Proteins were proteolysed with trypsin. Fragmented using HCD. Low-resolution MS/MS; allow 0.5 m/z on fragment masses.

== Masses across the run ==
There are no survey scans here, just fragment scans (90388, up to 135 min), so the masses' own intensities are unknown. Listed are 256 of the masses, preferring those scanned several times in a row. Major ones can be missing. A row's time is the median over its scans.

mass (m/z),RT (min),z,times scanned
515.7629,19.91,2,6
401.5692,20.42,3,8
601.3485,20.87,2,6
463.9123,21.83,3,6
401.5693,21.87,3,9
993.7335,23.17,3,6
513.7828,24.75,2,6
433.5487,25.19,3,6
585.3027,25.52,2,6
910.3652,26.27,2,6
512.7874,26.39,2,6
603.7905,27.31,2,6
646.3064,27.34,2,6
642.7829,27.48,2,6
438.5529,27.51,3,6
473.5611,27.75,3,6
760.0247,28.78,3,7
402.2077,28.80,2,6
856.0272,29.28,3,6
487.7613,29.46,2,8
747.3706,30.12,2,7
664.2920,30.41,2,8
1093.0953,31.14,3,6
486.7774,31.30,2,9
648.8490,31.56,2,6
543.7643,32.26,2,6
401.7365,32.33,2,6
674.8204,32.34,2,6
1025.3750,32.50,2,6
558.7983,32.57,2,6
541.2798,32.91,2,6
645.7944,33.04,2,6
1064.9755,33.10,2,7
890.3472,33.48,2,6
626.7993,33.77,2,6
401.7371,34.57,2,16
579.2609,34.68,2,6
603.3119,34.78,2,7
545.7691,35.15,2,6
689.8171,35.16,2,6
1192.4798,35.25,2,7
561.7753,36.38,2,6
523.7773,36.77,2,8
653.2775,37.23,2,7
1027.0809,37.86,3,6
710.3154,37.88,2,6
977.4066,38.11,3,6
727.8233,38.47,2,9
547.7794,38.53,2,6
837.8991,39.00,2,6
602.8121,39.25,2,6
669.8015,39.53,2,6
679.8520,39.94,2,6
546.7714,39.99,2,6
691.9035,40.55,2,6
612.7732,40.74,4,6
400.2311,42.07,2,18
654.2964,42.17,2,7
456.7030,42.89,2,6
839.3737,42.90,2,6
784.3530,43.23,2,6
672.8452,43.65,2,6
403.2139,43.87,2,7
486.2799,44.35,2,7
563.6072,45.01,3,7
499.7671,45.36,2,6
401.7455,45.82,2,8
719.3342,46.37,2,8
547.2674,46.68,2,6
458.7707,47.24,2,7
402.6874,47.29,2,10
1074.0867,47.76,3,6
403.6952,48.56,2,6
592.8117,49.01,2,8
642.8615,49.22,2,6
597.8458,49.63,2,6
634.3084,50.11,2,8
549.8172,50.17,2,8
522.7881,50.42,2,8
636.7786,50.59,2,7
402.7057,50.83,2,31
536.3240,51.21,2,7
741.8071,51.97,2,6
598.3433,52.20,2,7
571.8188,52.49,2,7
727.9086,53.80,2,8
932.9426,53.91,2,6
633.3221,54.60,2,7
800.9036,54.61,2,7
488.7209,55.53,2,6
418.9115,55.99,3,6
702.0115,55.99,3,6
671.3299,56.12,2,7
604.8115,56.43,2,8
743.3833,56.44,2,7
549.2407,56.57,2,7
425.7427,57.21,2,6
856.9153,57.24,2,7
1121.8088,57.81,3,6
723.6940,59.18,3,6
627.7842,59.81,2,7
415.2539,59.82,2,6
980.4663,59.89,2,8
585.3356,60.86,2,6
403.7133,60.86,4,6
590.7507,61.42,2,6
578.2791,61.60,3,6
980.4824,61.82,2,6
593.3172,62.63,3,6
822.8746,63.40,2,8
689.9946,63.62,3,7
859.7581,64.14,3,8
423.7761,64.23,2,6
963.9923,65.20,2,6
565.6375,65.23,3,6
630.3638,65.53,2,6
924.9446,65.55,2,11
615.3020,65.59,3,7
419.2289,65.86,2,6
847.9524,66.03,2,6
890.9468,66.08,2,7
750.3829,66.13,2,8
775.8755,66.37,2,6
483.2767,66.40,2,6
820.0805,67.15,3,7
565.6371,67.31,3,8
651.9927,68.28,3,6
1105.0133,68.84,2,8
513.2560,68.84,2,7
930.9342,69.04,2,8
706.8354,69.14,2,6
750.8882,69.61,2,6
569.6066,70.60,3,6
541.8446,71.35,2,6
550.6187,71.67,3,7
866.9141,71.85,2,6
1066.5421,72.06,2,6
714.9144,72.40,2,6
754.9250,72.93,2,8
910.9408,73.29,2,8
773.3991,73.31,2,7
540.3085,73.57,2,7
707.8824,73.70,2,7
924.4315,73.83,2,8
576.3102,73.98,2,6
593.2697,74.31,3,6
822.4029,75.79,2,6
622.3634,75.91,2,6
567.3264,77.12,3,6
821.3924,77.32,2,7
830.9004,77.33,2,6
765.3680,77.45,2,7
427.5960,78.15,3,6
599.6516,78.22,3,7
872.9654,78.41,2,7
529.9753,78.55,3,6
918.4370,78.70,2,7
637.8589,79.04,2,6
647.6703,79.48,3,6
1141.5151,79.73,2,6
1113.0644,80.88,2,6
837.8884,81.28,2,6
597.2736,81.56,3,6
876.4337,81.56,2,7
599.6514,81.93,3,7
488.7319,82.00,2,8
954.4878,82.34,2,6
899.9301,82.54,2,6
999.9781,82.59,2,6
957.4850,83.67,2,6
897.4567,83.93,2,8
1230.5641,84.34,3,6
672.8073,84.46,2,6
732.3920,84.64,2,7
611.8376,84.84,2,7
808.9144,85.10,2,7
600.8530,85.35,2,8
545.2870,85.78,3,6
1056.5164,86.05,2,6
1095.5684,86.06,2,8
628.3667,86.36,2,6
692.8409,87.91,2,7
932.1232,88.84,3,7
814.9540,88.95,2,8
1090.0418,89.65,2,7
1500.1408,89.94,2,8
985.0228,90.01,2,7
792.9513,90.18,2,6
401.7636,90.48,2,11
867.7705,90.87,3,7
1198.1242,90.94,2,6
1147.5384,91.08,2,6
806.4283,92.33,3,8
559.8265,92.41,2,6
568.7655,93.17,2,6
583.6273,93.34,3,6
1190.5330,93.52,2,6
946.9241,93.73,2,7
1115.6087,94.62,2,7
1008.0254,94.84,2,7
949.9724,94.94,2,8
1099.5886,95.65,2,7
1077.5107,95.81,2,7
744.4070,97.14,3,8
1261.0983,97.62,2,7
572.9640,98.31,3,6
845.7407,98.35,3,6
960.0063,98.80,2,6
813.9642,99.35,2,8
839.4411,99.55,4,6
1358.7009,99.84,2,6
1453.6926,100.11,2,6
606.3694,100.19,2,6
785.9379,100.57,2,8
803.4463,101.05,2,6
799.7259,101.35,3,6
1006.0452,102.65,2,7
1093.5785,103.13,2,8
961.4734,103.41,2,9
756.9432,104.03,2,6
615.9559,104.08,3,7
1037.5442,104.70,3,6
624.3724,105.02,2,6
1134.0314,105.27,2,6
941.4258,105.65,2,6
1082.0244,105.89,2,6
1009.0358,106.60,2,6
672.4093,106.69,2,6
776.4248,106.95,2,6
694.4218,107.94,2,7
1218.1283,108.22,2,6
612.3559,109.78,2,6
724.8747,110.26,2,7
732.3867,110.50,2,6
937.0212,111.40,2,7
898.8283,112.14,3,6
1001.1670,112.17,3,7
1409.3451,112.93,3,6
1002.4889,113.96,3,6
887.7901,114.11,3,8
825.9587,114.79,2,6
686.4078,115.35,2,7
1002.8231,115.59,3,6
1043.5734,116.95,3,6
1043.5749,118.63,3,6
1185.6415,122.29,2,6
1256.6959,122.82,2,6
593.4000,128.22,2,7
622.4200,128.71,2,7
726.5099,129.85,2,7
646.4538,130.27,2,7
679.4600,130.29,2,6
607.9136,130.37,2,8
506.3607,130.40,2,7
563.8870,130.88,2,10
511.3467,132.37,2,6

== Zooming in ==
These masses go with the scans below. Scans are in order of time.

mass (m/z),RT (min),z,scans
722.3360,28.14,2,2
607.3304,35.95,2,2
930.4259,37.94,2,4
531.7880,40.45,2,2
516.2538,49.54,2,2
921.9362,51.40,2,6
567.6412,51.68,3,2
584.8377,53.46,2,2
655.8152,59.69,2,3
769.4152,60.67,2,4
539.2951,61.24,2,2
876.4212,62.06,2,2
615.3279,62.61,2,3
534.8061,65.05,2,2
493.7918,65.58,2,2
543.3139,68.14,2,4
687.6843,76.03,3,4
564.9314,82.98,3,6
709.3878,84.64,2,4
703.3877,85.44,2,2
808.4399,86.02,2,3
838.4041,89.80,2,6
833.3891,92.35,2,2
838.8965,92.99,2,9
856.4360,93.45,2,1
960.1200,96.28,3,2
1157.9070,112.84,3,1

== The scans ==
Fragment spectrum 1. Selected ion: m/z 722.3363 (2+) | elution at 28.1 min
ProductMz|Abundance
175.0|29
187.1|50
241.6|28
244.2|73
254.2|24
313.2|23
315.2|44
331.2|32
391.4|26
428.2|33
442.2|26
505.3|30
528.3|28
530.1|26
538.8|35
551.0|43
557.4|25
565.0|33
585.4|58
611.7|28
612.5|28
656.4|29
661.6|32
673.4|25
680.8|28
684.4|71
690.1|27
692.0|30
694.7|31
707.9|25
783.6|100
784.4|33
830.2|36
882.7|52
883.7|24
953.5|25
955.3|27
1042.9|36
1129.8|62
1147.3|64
Top hit: DAGASC[+57.0215]VVVGHSER, 0.99
Interpreted peaks: 175.0 y1, 187.1 b2, 244.2 b3, 315.2 b4, 391.4 y3, 442.2 y8++, 528.3 y4, 585.4 y5, 661.6 b7, 684.4 y6, 783.6 y7, 784.4 y7 M+1, 882.7 y8, 883.7 y8 M+1, 1042.9 y9, 1129.8 y10

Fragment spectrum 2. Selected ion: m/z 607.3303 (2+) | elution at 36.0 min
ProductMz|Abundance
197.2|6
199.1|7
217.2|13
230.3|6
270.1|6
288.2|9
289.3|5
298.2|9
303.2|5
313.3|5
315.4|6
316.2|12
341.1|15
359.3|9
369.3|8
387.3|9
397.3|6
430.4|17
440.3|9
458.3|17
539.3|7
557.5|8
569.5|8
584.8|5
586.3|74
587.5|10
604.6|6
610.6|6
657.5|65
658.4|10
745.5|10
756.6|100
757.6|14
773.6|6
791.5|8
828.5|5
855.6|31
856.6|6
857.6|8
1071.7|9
Top hit: AASEVVAPTNVR, 0.99
Interpreted peaks: 230.3 b3, 341.1 b4-H2O, 359.3 b4, 430.4 a5, 440.3 b5-H2O, 458.3 b5, 539.3 b6-H2O, 557.5 b6, 569.5 y5-NH3, 586.3 y5, 587.5 y5 M+1, 610.6 b7-H2O, 657.5 y6, 658.4 y6 M+1, 756.6 y7, 757.6 y7 M+1, 855.6 y8, 856.6 y8 M+1, 1071.7 y10

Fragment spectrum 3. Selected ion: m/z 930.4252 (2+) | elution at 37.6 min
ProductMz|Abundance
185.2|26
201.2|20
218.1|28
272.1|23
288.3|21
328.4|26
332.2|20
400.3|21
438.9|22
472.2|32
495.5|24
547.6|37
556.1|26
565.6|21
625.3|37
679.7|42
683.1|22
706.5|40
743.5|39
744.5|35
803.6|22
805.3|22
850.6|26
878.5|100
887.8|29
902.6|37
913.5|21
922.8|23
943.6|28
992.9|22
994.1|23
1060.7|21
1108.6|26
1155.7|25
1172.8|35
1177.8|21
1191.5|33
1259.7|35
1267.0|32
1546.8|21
Top hit: LAESEASNDQ[+0.9840]APVQM[+15.9949]PR, 0.50; or LAESEASNDQAPVQ[+0.9840]M[+15.9949]PR, 0.30; or LAESEASN[+0.9840]DQAPVQM[+15.9949]PR, 0.10
These differ only in where the modification sits.
Interpreted peaks for the leading candidate: 185.2 b2, 272.1 y2, 472.2 y8++, 743.5 y6, 943.6 y8, 1172.8 y10, 1259.7 y11, 1546.8 y14

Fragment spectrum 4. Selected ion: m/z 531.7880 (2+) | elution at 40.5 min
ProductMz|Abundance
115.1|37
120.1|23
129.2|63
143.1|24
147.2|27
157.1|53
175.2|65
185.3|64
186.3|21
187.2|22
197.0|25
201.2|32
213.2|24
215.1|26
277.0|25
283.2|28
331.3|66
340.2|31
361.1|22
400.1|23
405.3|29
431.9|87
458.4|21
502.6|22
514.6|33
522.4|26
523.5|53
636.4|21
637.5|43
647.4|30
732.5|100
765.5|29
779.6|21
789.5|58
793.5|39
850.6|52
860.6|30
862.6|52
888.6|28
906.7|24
Top hit: RLAEFDGVR, 0.99
Interpreted peaks: 120.1 imm F, 129.2 a1, 157.1 y1-H2O, 175.2 y1, 331.3 y3, 732.5 b6, 789.5 b7, 793.5 y7, 888.6 b8, 906.7 y8

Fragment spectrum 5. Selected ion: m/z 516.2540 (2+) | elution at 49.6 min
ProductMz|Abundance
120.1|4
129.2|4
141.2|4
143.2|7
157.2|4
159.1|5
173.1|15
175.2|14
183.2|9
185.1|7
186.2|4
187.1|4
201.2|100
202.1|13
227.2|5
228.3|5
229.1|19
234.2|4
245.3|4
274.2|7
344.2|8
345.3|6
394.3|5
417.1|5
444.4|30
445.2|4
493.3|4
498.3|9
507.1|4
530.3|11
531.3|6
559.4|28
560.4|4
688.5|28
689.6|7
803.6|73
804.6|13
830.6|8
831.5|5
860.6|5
Top hit: DLDEDGIVR, 0.99
Interpreted peaks: 157.2 y1-H2O, 175.2 y1, 201.2 a2, 229.1 b2, 274.2 y2, 344.2 b3, 444.4 y4, 559.4 y5, 560.4 y5 M+1, 688.5 y6, 689.6 y6 M+1, 803.6 y7, 804.6 y7 M+1

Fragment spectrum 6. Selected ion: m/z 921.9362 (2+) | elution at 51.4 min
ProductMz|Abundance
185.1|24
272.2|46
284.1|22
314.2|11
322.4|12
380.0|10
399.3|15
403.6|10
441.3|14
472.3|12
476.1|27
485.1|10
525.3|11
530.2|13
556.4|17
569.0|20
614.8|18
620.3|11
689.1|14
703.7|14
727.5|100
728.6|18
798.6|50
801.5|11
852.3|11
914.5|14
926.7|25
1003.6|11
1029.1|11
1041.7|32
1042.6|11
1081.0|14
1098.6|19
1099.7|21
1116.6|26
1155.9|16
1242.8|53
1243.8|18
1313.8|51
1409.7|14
Top hit: LAESEASNDQAPVQMPR, 0.99
Interpreted peaks: 272.2 y2, 727.5 y6, 728.6 y6 M+1, 798.6 y7, 926.7 y8, 1041.7 y9, 1042.6 y9 M+1, 1098.6 b11-H2O, 1116.6 b11, 1155.9 y10, 1242.8 y11, 1243.8 y11 M+1, 1313.8 y12

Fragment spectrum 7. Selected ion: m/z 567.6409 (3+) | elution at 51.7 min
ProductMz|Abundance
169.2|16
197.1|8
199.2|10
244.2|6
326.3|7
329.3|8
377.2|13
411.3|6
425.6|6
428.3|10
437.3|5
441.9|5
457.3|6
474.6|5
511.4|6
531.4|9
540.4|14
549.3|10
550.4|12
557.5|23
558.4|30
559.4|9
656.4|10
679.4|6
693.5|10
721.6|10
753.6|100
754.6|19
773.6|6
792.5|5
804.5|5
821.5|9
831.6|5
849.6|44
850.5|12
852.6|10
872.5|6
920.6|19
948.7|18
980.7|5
Top hit: RVGGSTYQVPVEVGPR, 0.99
Interpreted peaks: 329.3 y3, 411.3 y4-NH3, 425.6 b8++, 428.3 y4, 457.3 b5, 540.4 b6-H2O or y5-NH3, 557.5 y5, 558.4 b6, 559.4 b6 M+1, 656.4 y6, 693.5 a7, 721.6 b7, 753.6 y7, 754.6 y7 M+1, 831.6 b8-H2O, 849.6 b8, 850.5 b8 M+1, 852.6 y8, 948.7 b9, 980.7 y9

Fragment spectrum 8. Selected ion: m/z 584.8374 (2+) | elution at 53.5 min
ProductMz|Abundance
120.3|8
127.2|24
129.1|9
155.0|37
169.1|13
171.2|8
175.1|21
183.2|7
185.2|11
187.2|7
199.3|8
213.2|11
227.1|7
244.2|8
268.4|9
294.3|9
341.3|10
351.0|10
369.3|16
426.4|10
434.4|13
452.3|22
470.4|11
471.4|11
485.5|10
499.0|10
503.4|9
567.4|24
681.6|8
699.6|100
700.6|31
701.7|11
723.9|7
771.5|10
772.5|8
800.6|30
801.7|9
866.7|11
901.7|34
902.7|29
Top hit: GPLTTPVGTGIR, 0.99
Interpreted peaks: 127.2 a2, 155.0 b2, 175.1 y1, 268.4 b3, 341.3 a4, 369.3 b4, 452.3 b5-H2O, 470.4 b5, 503.4 y5, 567.4 b6, 699.6 y7, 700.6 y7 M+1, 800.6 y8, 801.7 y8 M+1, 901.7 y9

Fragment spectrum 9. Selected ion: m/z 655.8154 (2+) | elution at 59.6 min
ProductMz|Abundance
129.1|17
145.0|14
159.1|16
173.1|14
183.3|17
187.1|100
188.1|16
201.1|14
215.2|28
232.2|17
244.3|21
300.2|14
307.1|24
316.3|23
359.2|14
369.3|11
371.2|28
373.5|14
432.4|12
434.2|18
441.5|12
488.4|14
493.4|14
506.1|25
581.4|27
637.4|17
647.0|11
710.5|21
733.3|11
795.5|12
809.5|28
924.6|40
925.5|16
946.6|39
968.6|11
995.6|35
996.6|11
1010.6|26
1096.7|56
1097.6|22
Top hit: TLTADVEFSDGR, 0.99
Interpreted peaks: 187.1 a2, 215.2 b2, 232.2 y2, 316.3 b3, 369.3 b4-H2O, 434.2 y4, 581.4 y5, 647.0 precursor-H2O++, 710.5 y6, 809.5 y7, 924.6 y8, 925.5 y8 M+1, 946.6 b9-H2O, 995.6 y9, 996.6 y9 M+1, 1096.7 y10, 1097.6 y10 M+1

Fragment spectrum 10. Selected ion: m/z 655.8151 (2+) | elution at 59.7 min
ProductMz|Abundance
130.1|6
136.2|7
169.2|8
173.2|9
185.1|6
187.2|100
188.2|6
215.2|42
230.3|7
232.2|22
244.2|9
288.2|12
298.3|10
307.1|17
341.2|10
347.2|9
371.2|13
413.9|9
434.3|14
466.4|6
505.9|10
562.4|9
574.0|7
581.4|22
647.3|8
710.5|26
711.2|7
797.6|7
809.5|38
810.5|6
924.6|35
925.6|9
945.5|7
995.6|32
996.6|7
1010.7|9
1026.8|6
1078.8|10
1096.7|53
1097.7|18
The same precursor as scan 9 and at about the same time. Recurring here: that scan's y2, y4, y5, y6, y7, y8, y9 and y10.
Top hit: TLTADVEFSDGR, 0.99
Interpreted peaks: 187.2 a2, 215.2 b2, 232.2 y2, 288.2 a3, 298.3 b3-H2O, 347.2 y3, 434.3 y4, 581.4 y5, 710.5 y6, 809.5 y7, 810.5 y7 M+1, 924.6 y8, 925.6 y8 M+1, 995.6 y9, 996.6 y9 M+1, 1096.7 y10, 1097.7 y10 M+1

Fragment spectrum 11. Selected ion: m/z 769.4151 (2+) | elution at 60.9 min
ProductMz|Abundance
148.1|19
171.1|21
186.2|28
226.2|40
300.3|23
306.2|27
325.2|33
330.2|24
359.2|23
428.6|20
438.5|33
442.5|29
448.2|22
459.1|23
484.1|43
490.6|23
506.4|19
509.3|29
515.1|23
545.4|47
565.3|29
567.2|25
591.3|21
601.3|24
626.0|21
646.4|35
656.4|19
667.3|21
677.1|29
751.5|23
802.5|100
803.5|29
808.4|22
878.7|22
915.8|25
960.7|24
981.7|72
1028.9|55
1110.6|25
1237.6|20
Top hit: ANPQVIIGVTPDDAK, 0.99
Interpreted peaks: 186.2 b2, 448.2 y4, 515.1 y10++, 545.4 y5, 646.4 y6, 677.1 y13++, 802.5 y8, 803.5 y8 M+1, 915.8 y9, 1110.6 y11-NH3

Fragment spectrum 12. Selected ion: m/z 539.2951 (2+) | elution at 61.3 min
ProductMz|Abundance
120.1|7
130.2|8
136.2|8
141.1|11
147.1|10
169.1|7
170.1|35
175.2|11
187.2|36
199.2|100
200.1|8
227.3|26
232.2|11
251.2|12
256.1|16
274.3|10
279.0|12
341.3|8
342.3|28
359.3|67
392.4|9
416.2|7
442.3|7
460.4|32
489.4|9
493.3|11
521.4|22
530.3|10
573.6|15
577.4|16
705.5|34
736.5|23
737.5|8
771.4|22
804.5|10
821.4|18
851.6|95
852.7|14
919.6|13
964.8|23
Top hit: LLDYITPDK, 0.99
Interpreted peaks: 130.2 y1-NH3, 136.2 imm Y, 147.1 y1, 199.2 a2, 227.3 b2, 341.3 y3-H2O, 342.3 b3, 359.3 y3, 442.3 y4-H2O, 460.4 y4, 530.3 precursor-H2O++, 573.6 y5, 736.5 y6, 737.5 y6 M+1, 851.6 y7, 852.7 y7 M+1

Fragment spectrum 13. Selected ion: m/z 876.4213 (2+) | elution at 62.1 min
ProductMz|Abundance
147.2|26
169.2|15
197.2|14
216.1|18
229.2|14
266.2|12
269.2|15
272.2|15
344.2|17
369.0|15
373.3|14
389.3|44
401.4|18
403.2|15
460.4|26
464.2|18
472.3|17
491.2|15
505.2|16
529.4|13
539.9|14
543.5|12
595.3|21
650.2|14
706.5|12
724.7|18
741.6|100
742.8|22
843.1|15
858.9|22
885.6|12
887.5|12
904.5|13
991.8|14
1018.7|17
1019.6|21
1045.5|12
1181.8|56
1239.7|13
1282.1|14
Top hit: GAN[+0.9840]GGGGVYNYPALAGNAK, 0.85; or something unlisted, 0.15
Interpreted peaks: 147.2 y1, 216.1 a3, 389.3 y4, 460.4 y5, 472.3 b7, 543.5 a8, 706.5 a9, 741.6 y8, 887.5 y9-NH3, 904.5 y9, 1018.7 y10, 1181.8 y11

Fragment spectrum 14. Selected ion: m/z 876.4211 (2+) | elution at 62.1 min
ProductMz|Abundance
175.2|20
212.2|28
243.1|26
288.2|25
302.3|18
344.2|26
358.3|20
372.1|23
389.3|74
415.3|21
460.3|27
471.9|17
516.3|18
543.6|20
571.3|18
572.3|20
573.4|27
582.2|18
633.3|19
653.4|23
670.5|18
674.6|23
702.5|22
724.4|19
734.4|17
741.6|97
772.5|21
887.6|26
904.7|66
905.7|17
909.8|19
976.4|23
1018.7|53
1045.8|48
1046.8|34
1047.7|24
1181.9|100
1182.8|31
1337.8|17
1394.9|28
Same precursor as scan 13 and at about the same time. Recurring here: that scan's y4, y5, y8, y9, y10 and y11.
Top hit: GAN[+0.9840]GGGGVYNYPALAGNAK, 0.75; or something unlisted, 0.25
Interpreted peaks: 358.3 b5, 389.3 y4, 415.3 b6, 460.3 y5, 571.3 b8, 573.4 y6, 734.4 b9, 741.6 y8, 887.6 y9-NH3, 904.7 y9, 905.7 y9 M+1, 1018.7 y10, 1181.9 y11, 1182.8 y11 M+1, 1337.8 y13, 1394.9 y14

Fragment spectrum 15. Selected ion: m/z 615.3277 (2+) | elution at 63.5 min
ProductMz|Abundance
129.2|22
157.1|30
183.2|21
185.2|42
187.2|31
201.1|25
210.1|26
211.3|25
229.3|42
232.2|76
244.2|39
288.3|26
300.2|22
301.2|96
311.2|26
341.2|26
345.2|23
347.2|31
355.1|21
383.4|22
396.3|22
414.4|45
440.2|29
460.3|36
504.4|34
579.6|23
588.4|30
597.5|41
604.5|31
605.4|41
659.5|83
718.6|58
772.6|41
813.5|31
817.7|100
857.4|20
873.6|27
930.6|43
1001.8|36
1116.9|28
Top hit: LDAGTLAQLN[+0.9840]GR, 0.99
Interpreted peaks: 201.1 a2, 229.3 b2, 232.2 y2, 300.2 b3, 347.2 y3, 440.2 b5-H2O, 460.3 y4, 588.4 y5, 659.5 y6, 772.6 y7, 873.6 y8, 930.6 y9, 1001.8 y10, 1116.9 y11

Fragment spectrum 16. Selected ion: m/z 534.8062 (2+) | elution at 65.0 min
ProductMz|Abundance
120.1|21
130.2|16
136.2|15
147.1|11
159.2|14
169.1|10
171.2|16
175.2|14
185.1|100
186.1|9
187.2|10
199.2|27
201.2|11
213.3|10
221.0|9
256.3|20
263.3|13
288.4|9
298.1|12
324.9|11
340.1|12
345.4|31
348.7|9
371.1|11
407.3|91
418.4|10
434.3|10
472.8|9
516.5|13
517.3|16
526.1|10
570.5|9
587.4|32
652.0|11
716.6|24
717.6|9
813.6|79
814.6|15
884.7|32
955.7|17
Top hit: LAAPELELGR, 0.99
Interpreted peaks: 175.2 y1, 185.1 b2, 256.3 b3, 345.4 y3, 407.3 y7++, 526.1 precursor-H2O++, 570.5 y5-NH3, 587.4 y5, 716.6 y6, 717.6 y6 M+1, 813.6 y7, 814.6 y7 M+1, 884.7 y8, 955.7 y9

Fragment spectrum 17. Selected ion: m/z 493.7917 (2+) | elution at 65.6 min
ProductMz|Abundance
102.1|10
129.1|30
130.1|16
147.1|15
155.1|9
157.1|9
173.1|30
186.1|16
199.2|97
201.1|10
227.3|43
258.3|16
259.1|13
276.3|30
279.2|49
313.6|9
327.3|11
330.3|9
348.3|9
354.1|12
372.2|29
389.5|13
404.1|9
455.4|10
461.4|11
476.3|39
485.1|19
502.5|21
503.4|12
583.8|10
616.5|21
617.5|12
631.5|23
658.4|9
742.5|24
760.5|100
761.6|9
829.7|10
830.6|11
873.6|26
Top hit: LIEELIEK, 0.99
Interpreted peaks: 129.1 y1-H2O, 147.1 y1, 199.2 a2, 227.3 b2, 258.3 y2-H2O, 276.3 y2, 389.5 y3, 485.1 precursor-H2O++, 502.5 y4, 631.5 y5, 742.5 y6-H2O, 760.5 y6, 761.6 y6 M+1, 873.6 y7

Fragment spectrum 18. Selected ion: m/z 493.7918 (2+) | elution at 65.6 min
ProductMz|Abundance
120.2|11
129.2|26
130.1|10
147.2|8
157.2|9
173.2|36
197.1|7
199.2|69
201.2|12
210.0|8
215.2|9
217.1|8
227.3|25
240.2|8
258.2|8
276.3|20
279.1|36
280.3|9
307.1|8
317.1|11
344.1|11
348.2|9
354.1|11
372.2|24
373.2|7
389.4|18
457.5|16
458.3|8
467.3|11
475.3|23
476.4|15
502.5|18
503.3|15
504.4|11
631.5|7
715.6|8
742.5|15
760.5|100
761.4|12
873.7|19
The same precursor as scan 17 and at about the same time. The peaks in common include scan 17's b2, y1, y2, y3, y4, y5, y6 and y7.
Top hit: LIEELIEK, 0.99
Interpreted peaks: 129.2 y1-H2O, 147.2 y1, 199.2 a2, 227.3 b2, 258.2 y2-H2O, 276.3 y2, 389.4 y3, 467.3 b4-H2O, 502.5 y4, 631.5 y5, 742.5 y6-H2O, 760.5 y6, 761.4 y6 M+1, 873.7 y7

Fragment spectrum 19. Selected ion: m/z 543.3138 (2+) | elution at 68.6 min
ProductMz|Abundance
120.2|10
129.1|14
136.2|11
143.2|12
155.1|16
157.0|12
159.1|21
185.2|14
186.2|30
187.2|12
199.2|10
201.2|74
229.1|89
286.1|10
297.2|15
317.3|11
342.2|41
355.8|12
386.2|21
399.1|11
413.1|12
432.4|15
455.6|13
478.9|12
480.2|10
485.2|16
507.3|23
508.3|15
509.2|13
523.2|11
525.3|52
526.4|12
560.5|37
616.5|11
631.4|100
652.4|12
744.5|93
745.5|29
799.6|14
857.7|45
Top hit: DLILAGADAVK, 0.99
Interpreted peaks: 129.1 y1-H2O, 201.2 a2, 229.1 b2, 317.3 y3, 342.2 b3, 432.4 y4, 455.6 b4, 560.5 y6, 631.4 y7, 744.5 y8, 745.5 y8 M+1, 857.7 y9

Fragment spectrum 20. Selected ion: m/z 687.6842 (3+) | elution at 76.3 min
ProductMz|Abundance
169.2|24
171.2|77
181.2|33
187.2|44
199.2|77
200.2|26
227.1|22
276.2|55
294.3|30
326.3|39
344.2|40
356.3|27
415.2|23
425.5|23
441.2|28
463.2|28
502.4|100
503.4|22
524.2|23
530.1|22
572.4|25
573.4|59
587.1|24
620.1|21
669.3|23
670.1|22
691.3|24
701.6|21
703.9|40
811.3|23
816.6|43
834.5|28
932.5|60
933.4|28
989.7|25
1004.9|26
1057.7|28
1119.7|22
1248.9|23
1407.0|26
Top hit: PTIETLAYDQIDKAPEEK, 0.99
Interpreted peaks: 171.2 a2, 181.2 b2-H2O, 199.2 b2, 276.2 y2, 294.3 b3-H2O, 441.2 b4, 502.4 y4, 503.4 y4 M+1, 573.4 y5, 587.1 y10++, 701.6 y6, 703.9 y12++, 811.3 y14++, 816.6 y7, 932.5 y16++, 1057.7 y9, 1407.0 y12

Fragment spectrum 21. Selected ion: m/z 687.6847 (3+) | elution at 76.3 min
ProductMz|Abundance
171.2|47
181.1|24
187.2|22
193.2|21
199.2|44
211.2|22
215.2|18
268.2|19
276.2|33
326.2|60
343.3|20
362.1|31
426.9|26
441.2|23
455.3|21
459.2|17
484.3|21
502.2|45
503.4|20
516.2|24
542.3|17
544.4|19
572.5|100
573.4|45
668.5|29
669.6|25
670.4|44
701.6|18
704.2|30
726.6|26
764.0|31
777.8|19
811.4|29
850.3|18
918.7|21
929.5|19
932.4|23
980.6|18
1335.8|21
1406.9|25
The same precursor as scan 20 and at about the same time. Shared peaks include scan 20's b4, y2, y4, y6, y12, y12++, y14++ and y16++.
Top hit: PTIETLAYDQIDKAPEEK, 0.99
Interpreted peaks: 171.2 a2, 181.1 b2-H2O, 199.2 b2, 276.2 y2, 441.2 b4, 484.3 y4-H2O, 502.2 y4, 503.4 y4 M+1, 542.3 b5, 668.5 y11++, 701.6 y6, 704.2 y12++, 726.6 b7, 811.4 y14++, 929.5 y8, 932.4 y16++, 1335.8 y11, 1406.9 y12

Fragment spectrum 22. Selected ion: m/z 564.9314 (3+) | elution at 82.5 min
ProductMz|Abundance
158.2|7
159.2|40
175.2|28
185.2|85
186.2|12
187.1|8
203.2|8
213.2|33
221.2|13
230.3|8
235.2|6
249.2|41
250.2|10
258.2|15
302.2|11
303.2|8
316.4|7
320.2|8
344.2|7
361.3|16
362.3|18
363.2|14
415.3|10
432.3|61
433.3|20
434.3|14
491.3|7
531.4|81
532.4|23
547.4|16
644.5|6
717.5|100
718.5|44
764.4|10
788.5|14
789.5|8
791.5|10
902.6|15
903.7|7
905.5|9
Top hit: IVSDGN[+0.9840]GM[+15.9949]NAWVAWR, 0.90
Interpreted peaks: 158.2 y1-NH3, 159.2 imm W, 175.2 y1, 185.2 a2, 213.2 b2, 344.2 y2-NH3, 361.3 y2, 415.3 b4, 432.3 y3, 433.3 y3 M+1, 531.4 y4, 532.4 y4 M+1, 644.5 b7, 717.5 y5, 718.5 y5 M+1, 788.5 y6, 789.5 y6 M+1, 791.5 b8, 902.6 y7, 903.7 y7 M+1, 905.5 b9

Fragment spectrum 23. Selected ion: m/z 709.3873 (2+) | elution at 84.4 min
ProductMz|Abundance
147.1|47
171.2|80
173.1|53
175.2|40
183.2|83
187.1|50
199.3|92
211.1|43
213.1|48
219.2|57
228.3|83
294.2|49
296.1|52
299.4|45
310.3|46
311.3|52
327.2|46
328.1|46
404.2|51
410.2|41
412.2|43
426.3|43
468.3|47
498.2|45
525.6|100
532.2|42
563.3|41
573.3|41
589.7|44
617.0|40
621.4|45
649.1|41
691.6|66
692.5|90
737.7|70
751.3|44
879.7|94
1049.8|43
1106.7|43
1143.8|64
Top hit: TPLNIEQLSQFK, 0.99
Interpreted peaks: 147.1 y1, 171.2 a2, 199.3 b2, 294.2 y2, 404.2 y3-H2O, 426.3 b4, 879.7 y7, 1106.7 y9

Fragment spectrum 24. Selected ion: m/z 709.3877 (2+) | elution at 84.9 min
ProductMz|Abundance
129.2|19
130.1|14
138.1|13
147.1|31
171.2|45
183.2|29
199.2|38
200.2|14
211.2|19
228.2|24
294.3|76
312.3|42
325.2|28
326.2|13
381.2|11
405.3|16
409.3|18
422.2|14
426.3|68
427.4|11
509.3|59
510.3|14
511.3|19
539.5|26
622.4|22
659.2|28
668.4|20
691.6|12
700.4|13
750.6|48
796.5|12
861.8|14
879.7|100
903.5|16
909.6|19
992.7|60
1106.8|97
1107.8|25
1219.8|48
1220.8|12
Same precursor as scan 23. Shared peaks include scan 23's b2, b4, y1, y2, y7 and y9.
Top hit: TPLNIEQLSQFK, 0.99
Interpreted peaks: 129.2 y1-H2O, 147.1 y1, 171.2 a2, 199.2 b2, 294.3 y2, 312.3 b3, 405.3 y3-NH3, 409.3 b4-NH3, 422.2 y3, 426.3 b4, 427.4 b4 M+1, 509.3 y4, 510.3 y4 M+1, 511.3 a5, 539.5 b5, 622.4 y5, 659.2 y11++, 668.4 b6, 700.4 precursor-H2O++, 750.6 y6, 796.5 b7, 879.7 y7, 909.6 b8, 992.7 y8, 1106.8 y9, 1107.8 y9 M+1, 1219.8 y10, 1220.8 y10 M+1

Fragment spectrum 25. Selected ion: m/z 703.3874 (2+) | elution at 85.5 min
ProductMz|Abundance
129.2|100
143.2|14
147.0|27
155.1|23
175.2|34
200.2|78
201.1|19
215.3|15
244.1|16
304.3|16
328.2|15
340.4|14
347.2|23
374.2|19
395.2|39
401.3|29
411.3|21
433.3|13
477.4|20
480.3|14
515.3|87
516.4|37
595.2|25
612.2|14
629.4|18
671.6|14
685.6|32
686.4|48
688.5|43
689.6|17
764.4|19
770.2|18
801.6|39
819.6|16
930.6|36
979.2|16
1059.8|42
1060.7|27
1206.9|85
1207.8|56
Top hit: AKFEELTADLLR, 0.99
Interpreted peaks: 175.2 y1, 200.2 b2, 347.2 b3, 401.3 y3, 688.5 y6, 689.6 y6 M+1, 801.6 y7, 819.6 b7, 930.6 y8, 1059.8 y9, 1060.7 y9 M+1, 1206.9 y10, 1207.8 y10 M+1

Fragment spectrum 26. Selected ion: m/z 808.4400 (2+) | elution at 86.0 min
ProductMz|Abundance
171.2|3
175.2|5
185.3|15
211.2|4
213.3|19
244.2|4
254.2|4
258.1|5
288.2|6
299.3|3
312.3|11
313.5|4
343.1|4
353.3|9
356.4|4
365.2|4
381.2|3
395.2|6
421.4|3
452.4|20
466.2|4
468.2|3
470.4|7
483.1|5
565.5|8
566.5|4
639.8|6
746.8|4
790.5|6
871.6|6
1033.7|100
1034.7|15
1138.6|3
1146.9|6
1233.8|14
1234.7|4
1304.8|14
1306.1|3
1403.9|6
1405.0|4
Top hit: VIVASIPEMTSAELR, 0.99
Interpreted peaks: 175.2 y1, 185.3 a2, 213.3 b2, 312.3 b3, 452.4 b5-H2O, 565.5 b6-H2O, 790.5 y7-NH3, 1033.7 y9, 1034.7 y9 M+1, 1146.9 y10, 1233.8 y11, 1234.7 y11 M+1, 1304.8 y12, 1403.9 y13, 1405.0 y13 M+1

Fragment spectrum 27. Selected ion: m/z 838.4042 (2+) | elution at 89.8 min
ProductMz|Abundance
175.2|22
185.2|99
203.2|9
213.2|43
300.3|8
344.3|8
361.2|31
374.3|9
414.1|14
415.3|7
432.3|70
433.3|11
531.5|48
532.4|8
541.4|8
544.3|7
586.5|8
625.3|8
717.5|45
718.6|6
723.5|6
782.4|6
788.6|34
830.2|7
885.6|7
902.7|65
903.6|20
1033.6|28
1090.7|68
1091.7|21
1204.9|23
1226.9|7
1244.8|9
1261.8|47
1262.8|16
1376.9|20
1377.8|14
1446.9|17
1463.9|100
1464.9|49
Relative to scan 22, this peptide measures about 16.98 Da lighter. The peaks in common include that scan's b2, y1, y2, y3, y4, y5, y6 and y7.
Top hit: IVSDGNGMNAWVAWR, 0.99
Interpreted peaks: 175.2 y1, 185.2 a2, 213.2 b2, 300.3 b3, 344.3 y2-NH3, 361.2 y2, 432.3 y3, 433.3 y3 M+1, 531.5 y4, 532.4 y4 M+1, 586.5 b6, 625.3 b7-H2O, 717.5 y5, 718.6 y5 M+1, 723.5 y13-H2O++, 788.6 y6, 885.6 y7-NH3, 902.7 y7, 903.6 y7 M+1, 1033.6 y8, 1090.7 y9, 1091.7 y9 M+1, 1204.9 y10, 1226.9 b12-H2O, 1244.8 b12, 1261.8 y11, 1262.8 y11 M+1, 1376.9 y12, 1377.8 y12 M+1, 1446.9 y13-NH3, 1463.9 y13, 1464.9 y13 M+1

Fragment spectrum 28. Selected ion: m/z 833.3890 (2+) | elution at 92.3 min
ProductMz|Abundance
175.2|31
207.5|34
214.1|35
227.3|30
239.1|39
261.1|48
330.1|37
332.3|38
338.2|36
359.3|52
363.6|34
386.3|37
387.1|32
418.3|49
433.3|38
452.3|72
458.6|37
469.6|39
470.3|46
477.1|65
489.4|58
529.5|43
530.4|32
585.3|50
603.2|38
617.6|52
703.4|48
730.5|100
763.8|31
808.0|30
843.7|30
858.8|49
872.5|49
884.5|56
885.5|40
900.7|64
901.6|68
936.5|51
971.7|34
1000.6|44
Top hit: unidentified

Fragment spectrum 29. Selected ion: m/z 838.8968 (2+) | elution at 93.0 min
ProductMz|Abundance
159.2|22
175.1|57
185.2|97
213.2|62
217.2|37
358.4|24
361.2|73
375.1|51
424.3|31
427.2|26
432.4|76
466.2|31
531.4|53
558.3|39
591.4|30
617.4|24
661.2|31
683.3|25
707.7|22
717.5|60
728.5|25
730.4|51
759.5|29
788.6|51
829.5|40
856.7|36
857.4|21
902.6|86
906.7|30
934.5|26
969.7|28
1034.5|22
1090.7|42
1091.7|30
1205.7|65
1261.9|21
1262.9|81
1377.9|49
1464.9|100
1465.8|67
Relative to scan 27, the neutral mass is about 0.99 Da heavier. Recurring here: that scan's y1, y2, y3, y4, y5, y6, y7 and y9.
Top hit: IVSDGN[+0.9840]GMNAWVAWR, 0.90; or IVSDGNGMN[+0.9840]AWVAWR, 0.10
These differ only in where the modification sits.
Interpreted peaks for the leading candidate: 159.2 imm W, 175.1 y1, 185.2 a2, 213.2 b2, 361.2 y2, 432.4 y3, 531.4 y4, 717.5 y5, 788.6 y6, 829.5 precursor-H2O++, 902.6 y7, 1090.7 y9, 1091.7 y9 M+1, 1205.7 y10, 1262.9 y11, 1377.9 y12, 1464.9 y13, 1465.8 y13 M+1

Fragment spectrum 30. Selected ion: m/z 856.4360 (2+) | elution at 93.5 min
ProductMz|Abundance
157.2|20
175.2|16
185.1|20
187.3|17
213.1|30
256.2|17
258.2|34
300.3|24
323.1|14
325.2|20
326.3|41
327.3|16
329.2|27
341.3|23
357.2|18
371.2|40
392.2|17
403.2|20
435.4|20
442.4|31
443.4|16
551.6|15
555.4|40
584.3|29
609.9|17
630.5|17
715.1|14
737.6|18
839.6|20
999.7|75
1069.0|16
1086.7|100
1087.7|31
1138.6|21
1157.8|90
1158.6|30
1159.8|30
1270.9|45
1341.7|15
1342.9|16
Top hit: ALDAALASGSYQEFLR, 0.99
Interpreted peaks: 157.2 a2 or y1-H2O, 175.2 y1, 185.1 b2, 300.3 b3, 371.2 b4, 435.4 y3, 442.4 b5, 555.4 b6, 839.6 b10-H2O, 999.7 y8, 1086.7 y9, 1087.7 y9 M+1, 1157.8 y10, 1158.6 y10 M+1, 1270.9 y11, 1341.7 y12

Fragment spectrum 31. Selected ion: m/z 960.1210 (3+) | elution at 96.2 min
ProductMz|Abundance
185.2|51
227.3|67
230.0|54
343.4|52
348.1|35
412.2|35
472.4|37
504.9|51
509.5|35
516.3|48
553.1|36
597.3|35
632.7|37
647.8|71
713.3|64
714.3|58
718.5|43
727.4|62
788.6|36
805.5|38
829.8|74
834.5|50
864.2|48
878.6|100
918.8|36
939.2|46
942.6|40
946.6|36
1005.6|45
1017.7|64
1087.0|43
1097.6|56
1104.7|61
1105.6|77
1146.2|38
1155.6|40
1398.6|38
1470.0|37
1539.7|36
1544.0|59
Top hit: not identified

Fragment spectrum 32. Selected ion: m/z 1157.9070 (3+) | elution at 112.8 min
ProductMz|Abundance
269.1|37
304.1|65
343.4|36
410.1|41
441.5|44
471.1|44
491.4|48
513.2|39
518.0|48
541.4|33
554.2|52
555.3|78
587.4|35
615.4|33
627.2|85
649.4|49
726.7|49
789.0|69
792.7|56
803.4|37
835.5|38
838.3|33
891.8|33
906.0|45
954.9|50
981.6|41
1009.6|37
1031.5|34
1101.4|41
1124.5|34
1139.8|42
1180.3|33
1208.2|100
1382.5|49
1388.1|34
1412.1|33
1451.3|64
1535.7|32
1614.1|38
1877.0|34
Top hit: no peptide assigned

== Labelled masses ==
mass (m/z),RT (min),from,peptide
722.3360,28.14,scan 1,DAGASC[+57.0215]VVVGHSER
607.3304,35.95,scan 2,AASEVVAPTNVR
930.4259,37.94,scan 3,LAESEASNDQ[+0.9840]APVQM[+15.9949]PR (site uncertain)
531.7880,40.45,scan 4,RLAEFDGVR
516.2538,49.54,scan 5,DLDEDGIVR
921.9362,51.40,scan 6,LAESEASNDQAPVQMPR
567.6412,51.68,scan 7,RVGGSTYQVPVEVGPR
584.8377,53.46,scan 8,GPLTTPVGTGIR
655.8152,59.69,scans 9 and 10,TLTADVEFSDGR
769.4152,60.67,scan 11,ANPQVIIGVTPDDAK
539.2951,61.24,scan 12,LLDYITPDK
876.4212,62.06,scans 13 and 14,GAN[+0.9840]GGGGVYNYPALAGNAK
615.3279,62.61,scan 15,LDAGTLAQLN[+0.9840]GR
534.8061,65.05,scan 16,LAAPELELGR
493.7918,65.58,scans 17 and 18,LIEELIEK
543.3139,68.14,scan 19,DLILAGADAVK
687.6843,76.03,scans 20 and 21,PTIETLAYDQIDKAPEEK
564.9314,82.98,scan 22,IVSDGN[+0.9840]GM[+15.9949]NAWVAWR
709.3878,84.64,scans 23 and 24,TPLNIEQLSQFK
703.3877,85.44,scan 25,AKFEELTADLLR
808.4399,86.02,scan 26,VIVASIPEMTSAELR
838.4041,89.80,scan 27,IVSDGNGMNAWVAWR
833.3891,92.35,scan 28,unlabelled
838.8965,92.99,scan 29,IVSDGN[+0.9840]GMNAWVAWR (site uncertain)
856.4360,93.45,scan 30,ALDAALASGSYQEFLR
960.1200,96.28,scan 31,unlabelled
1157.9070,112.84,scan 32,unlabelled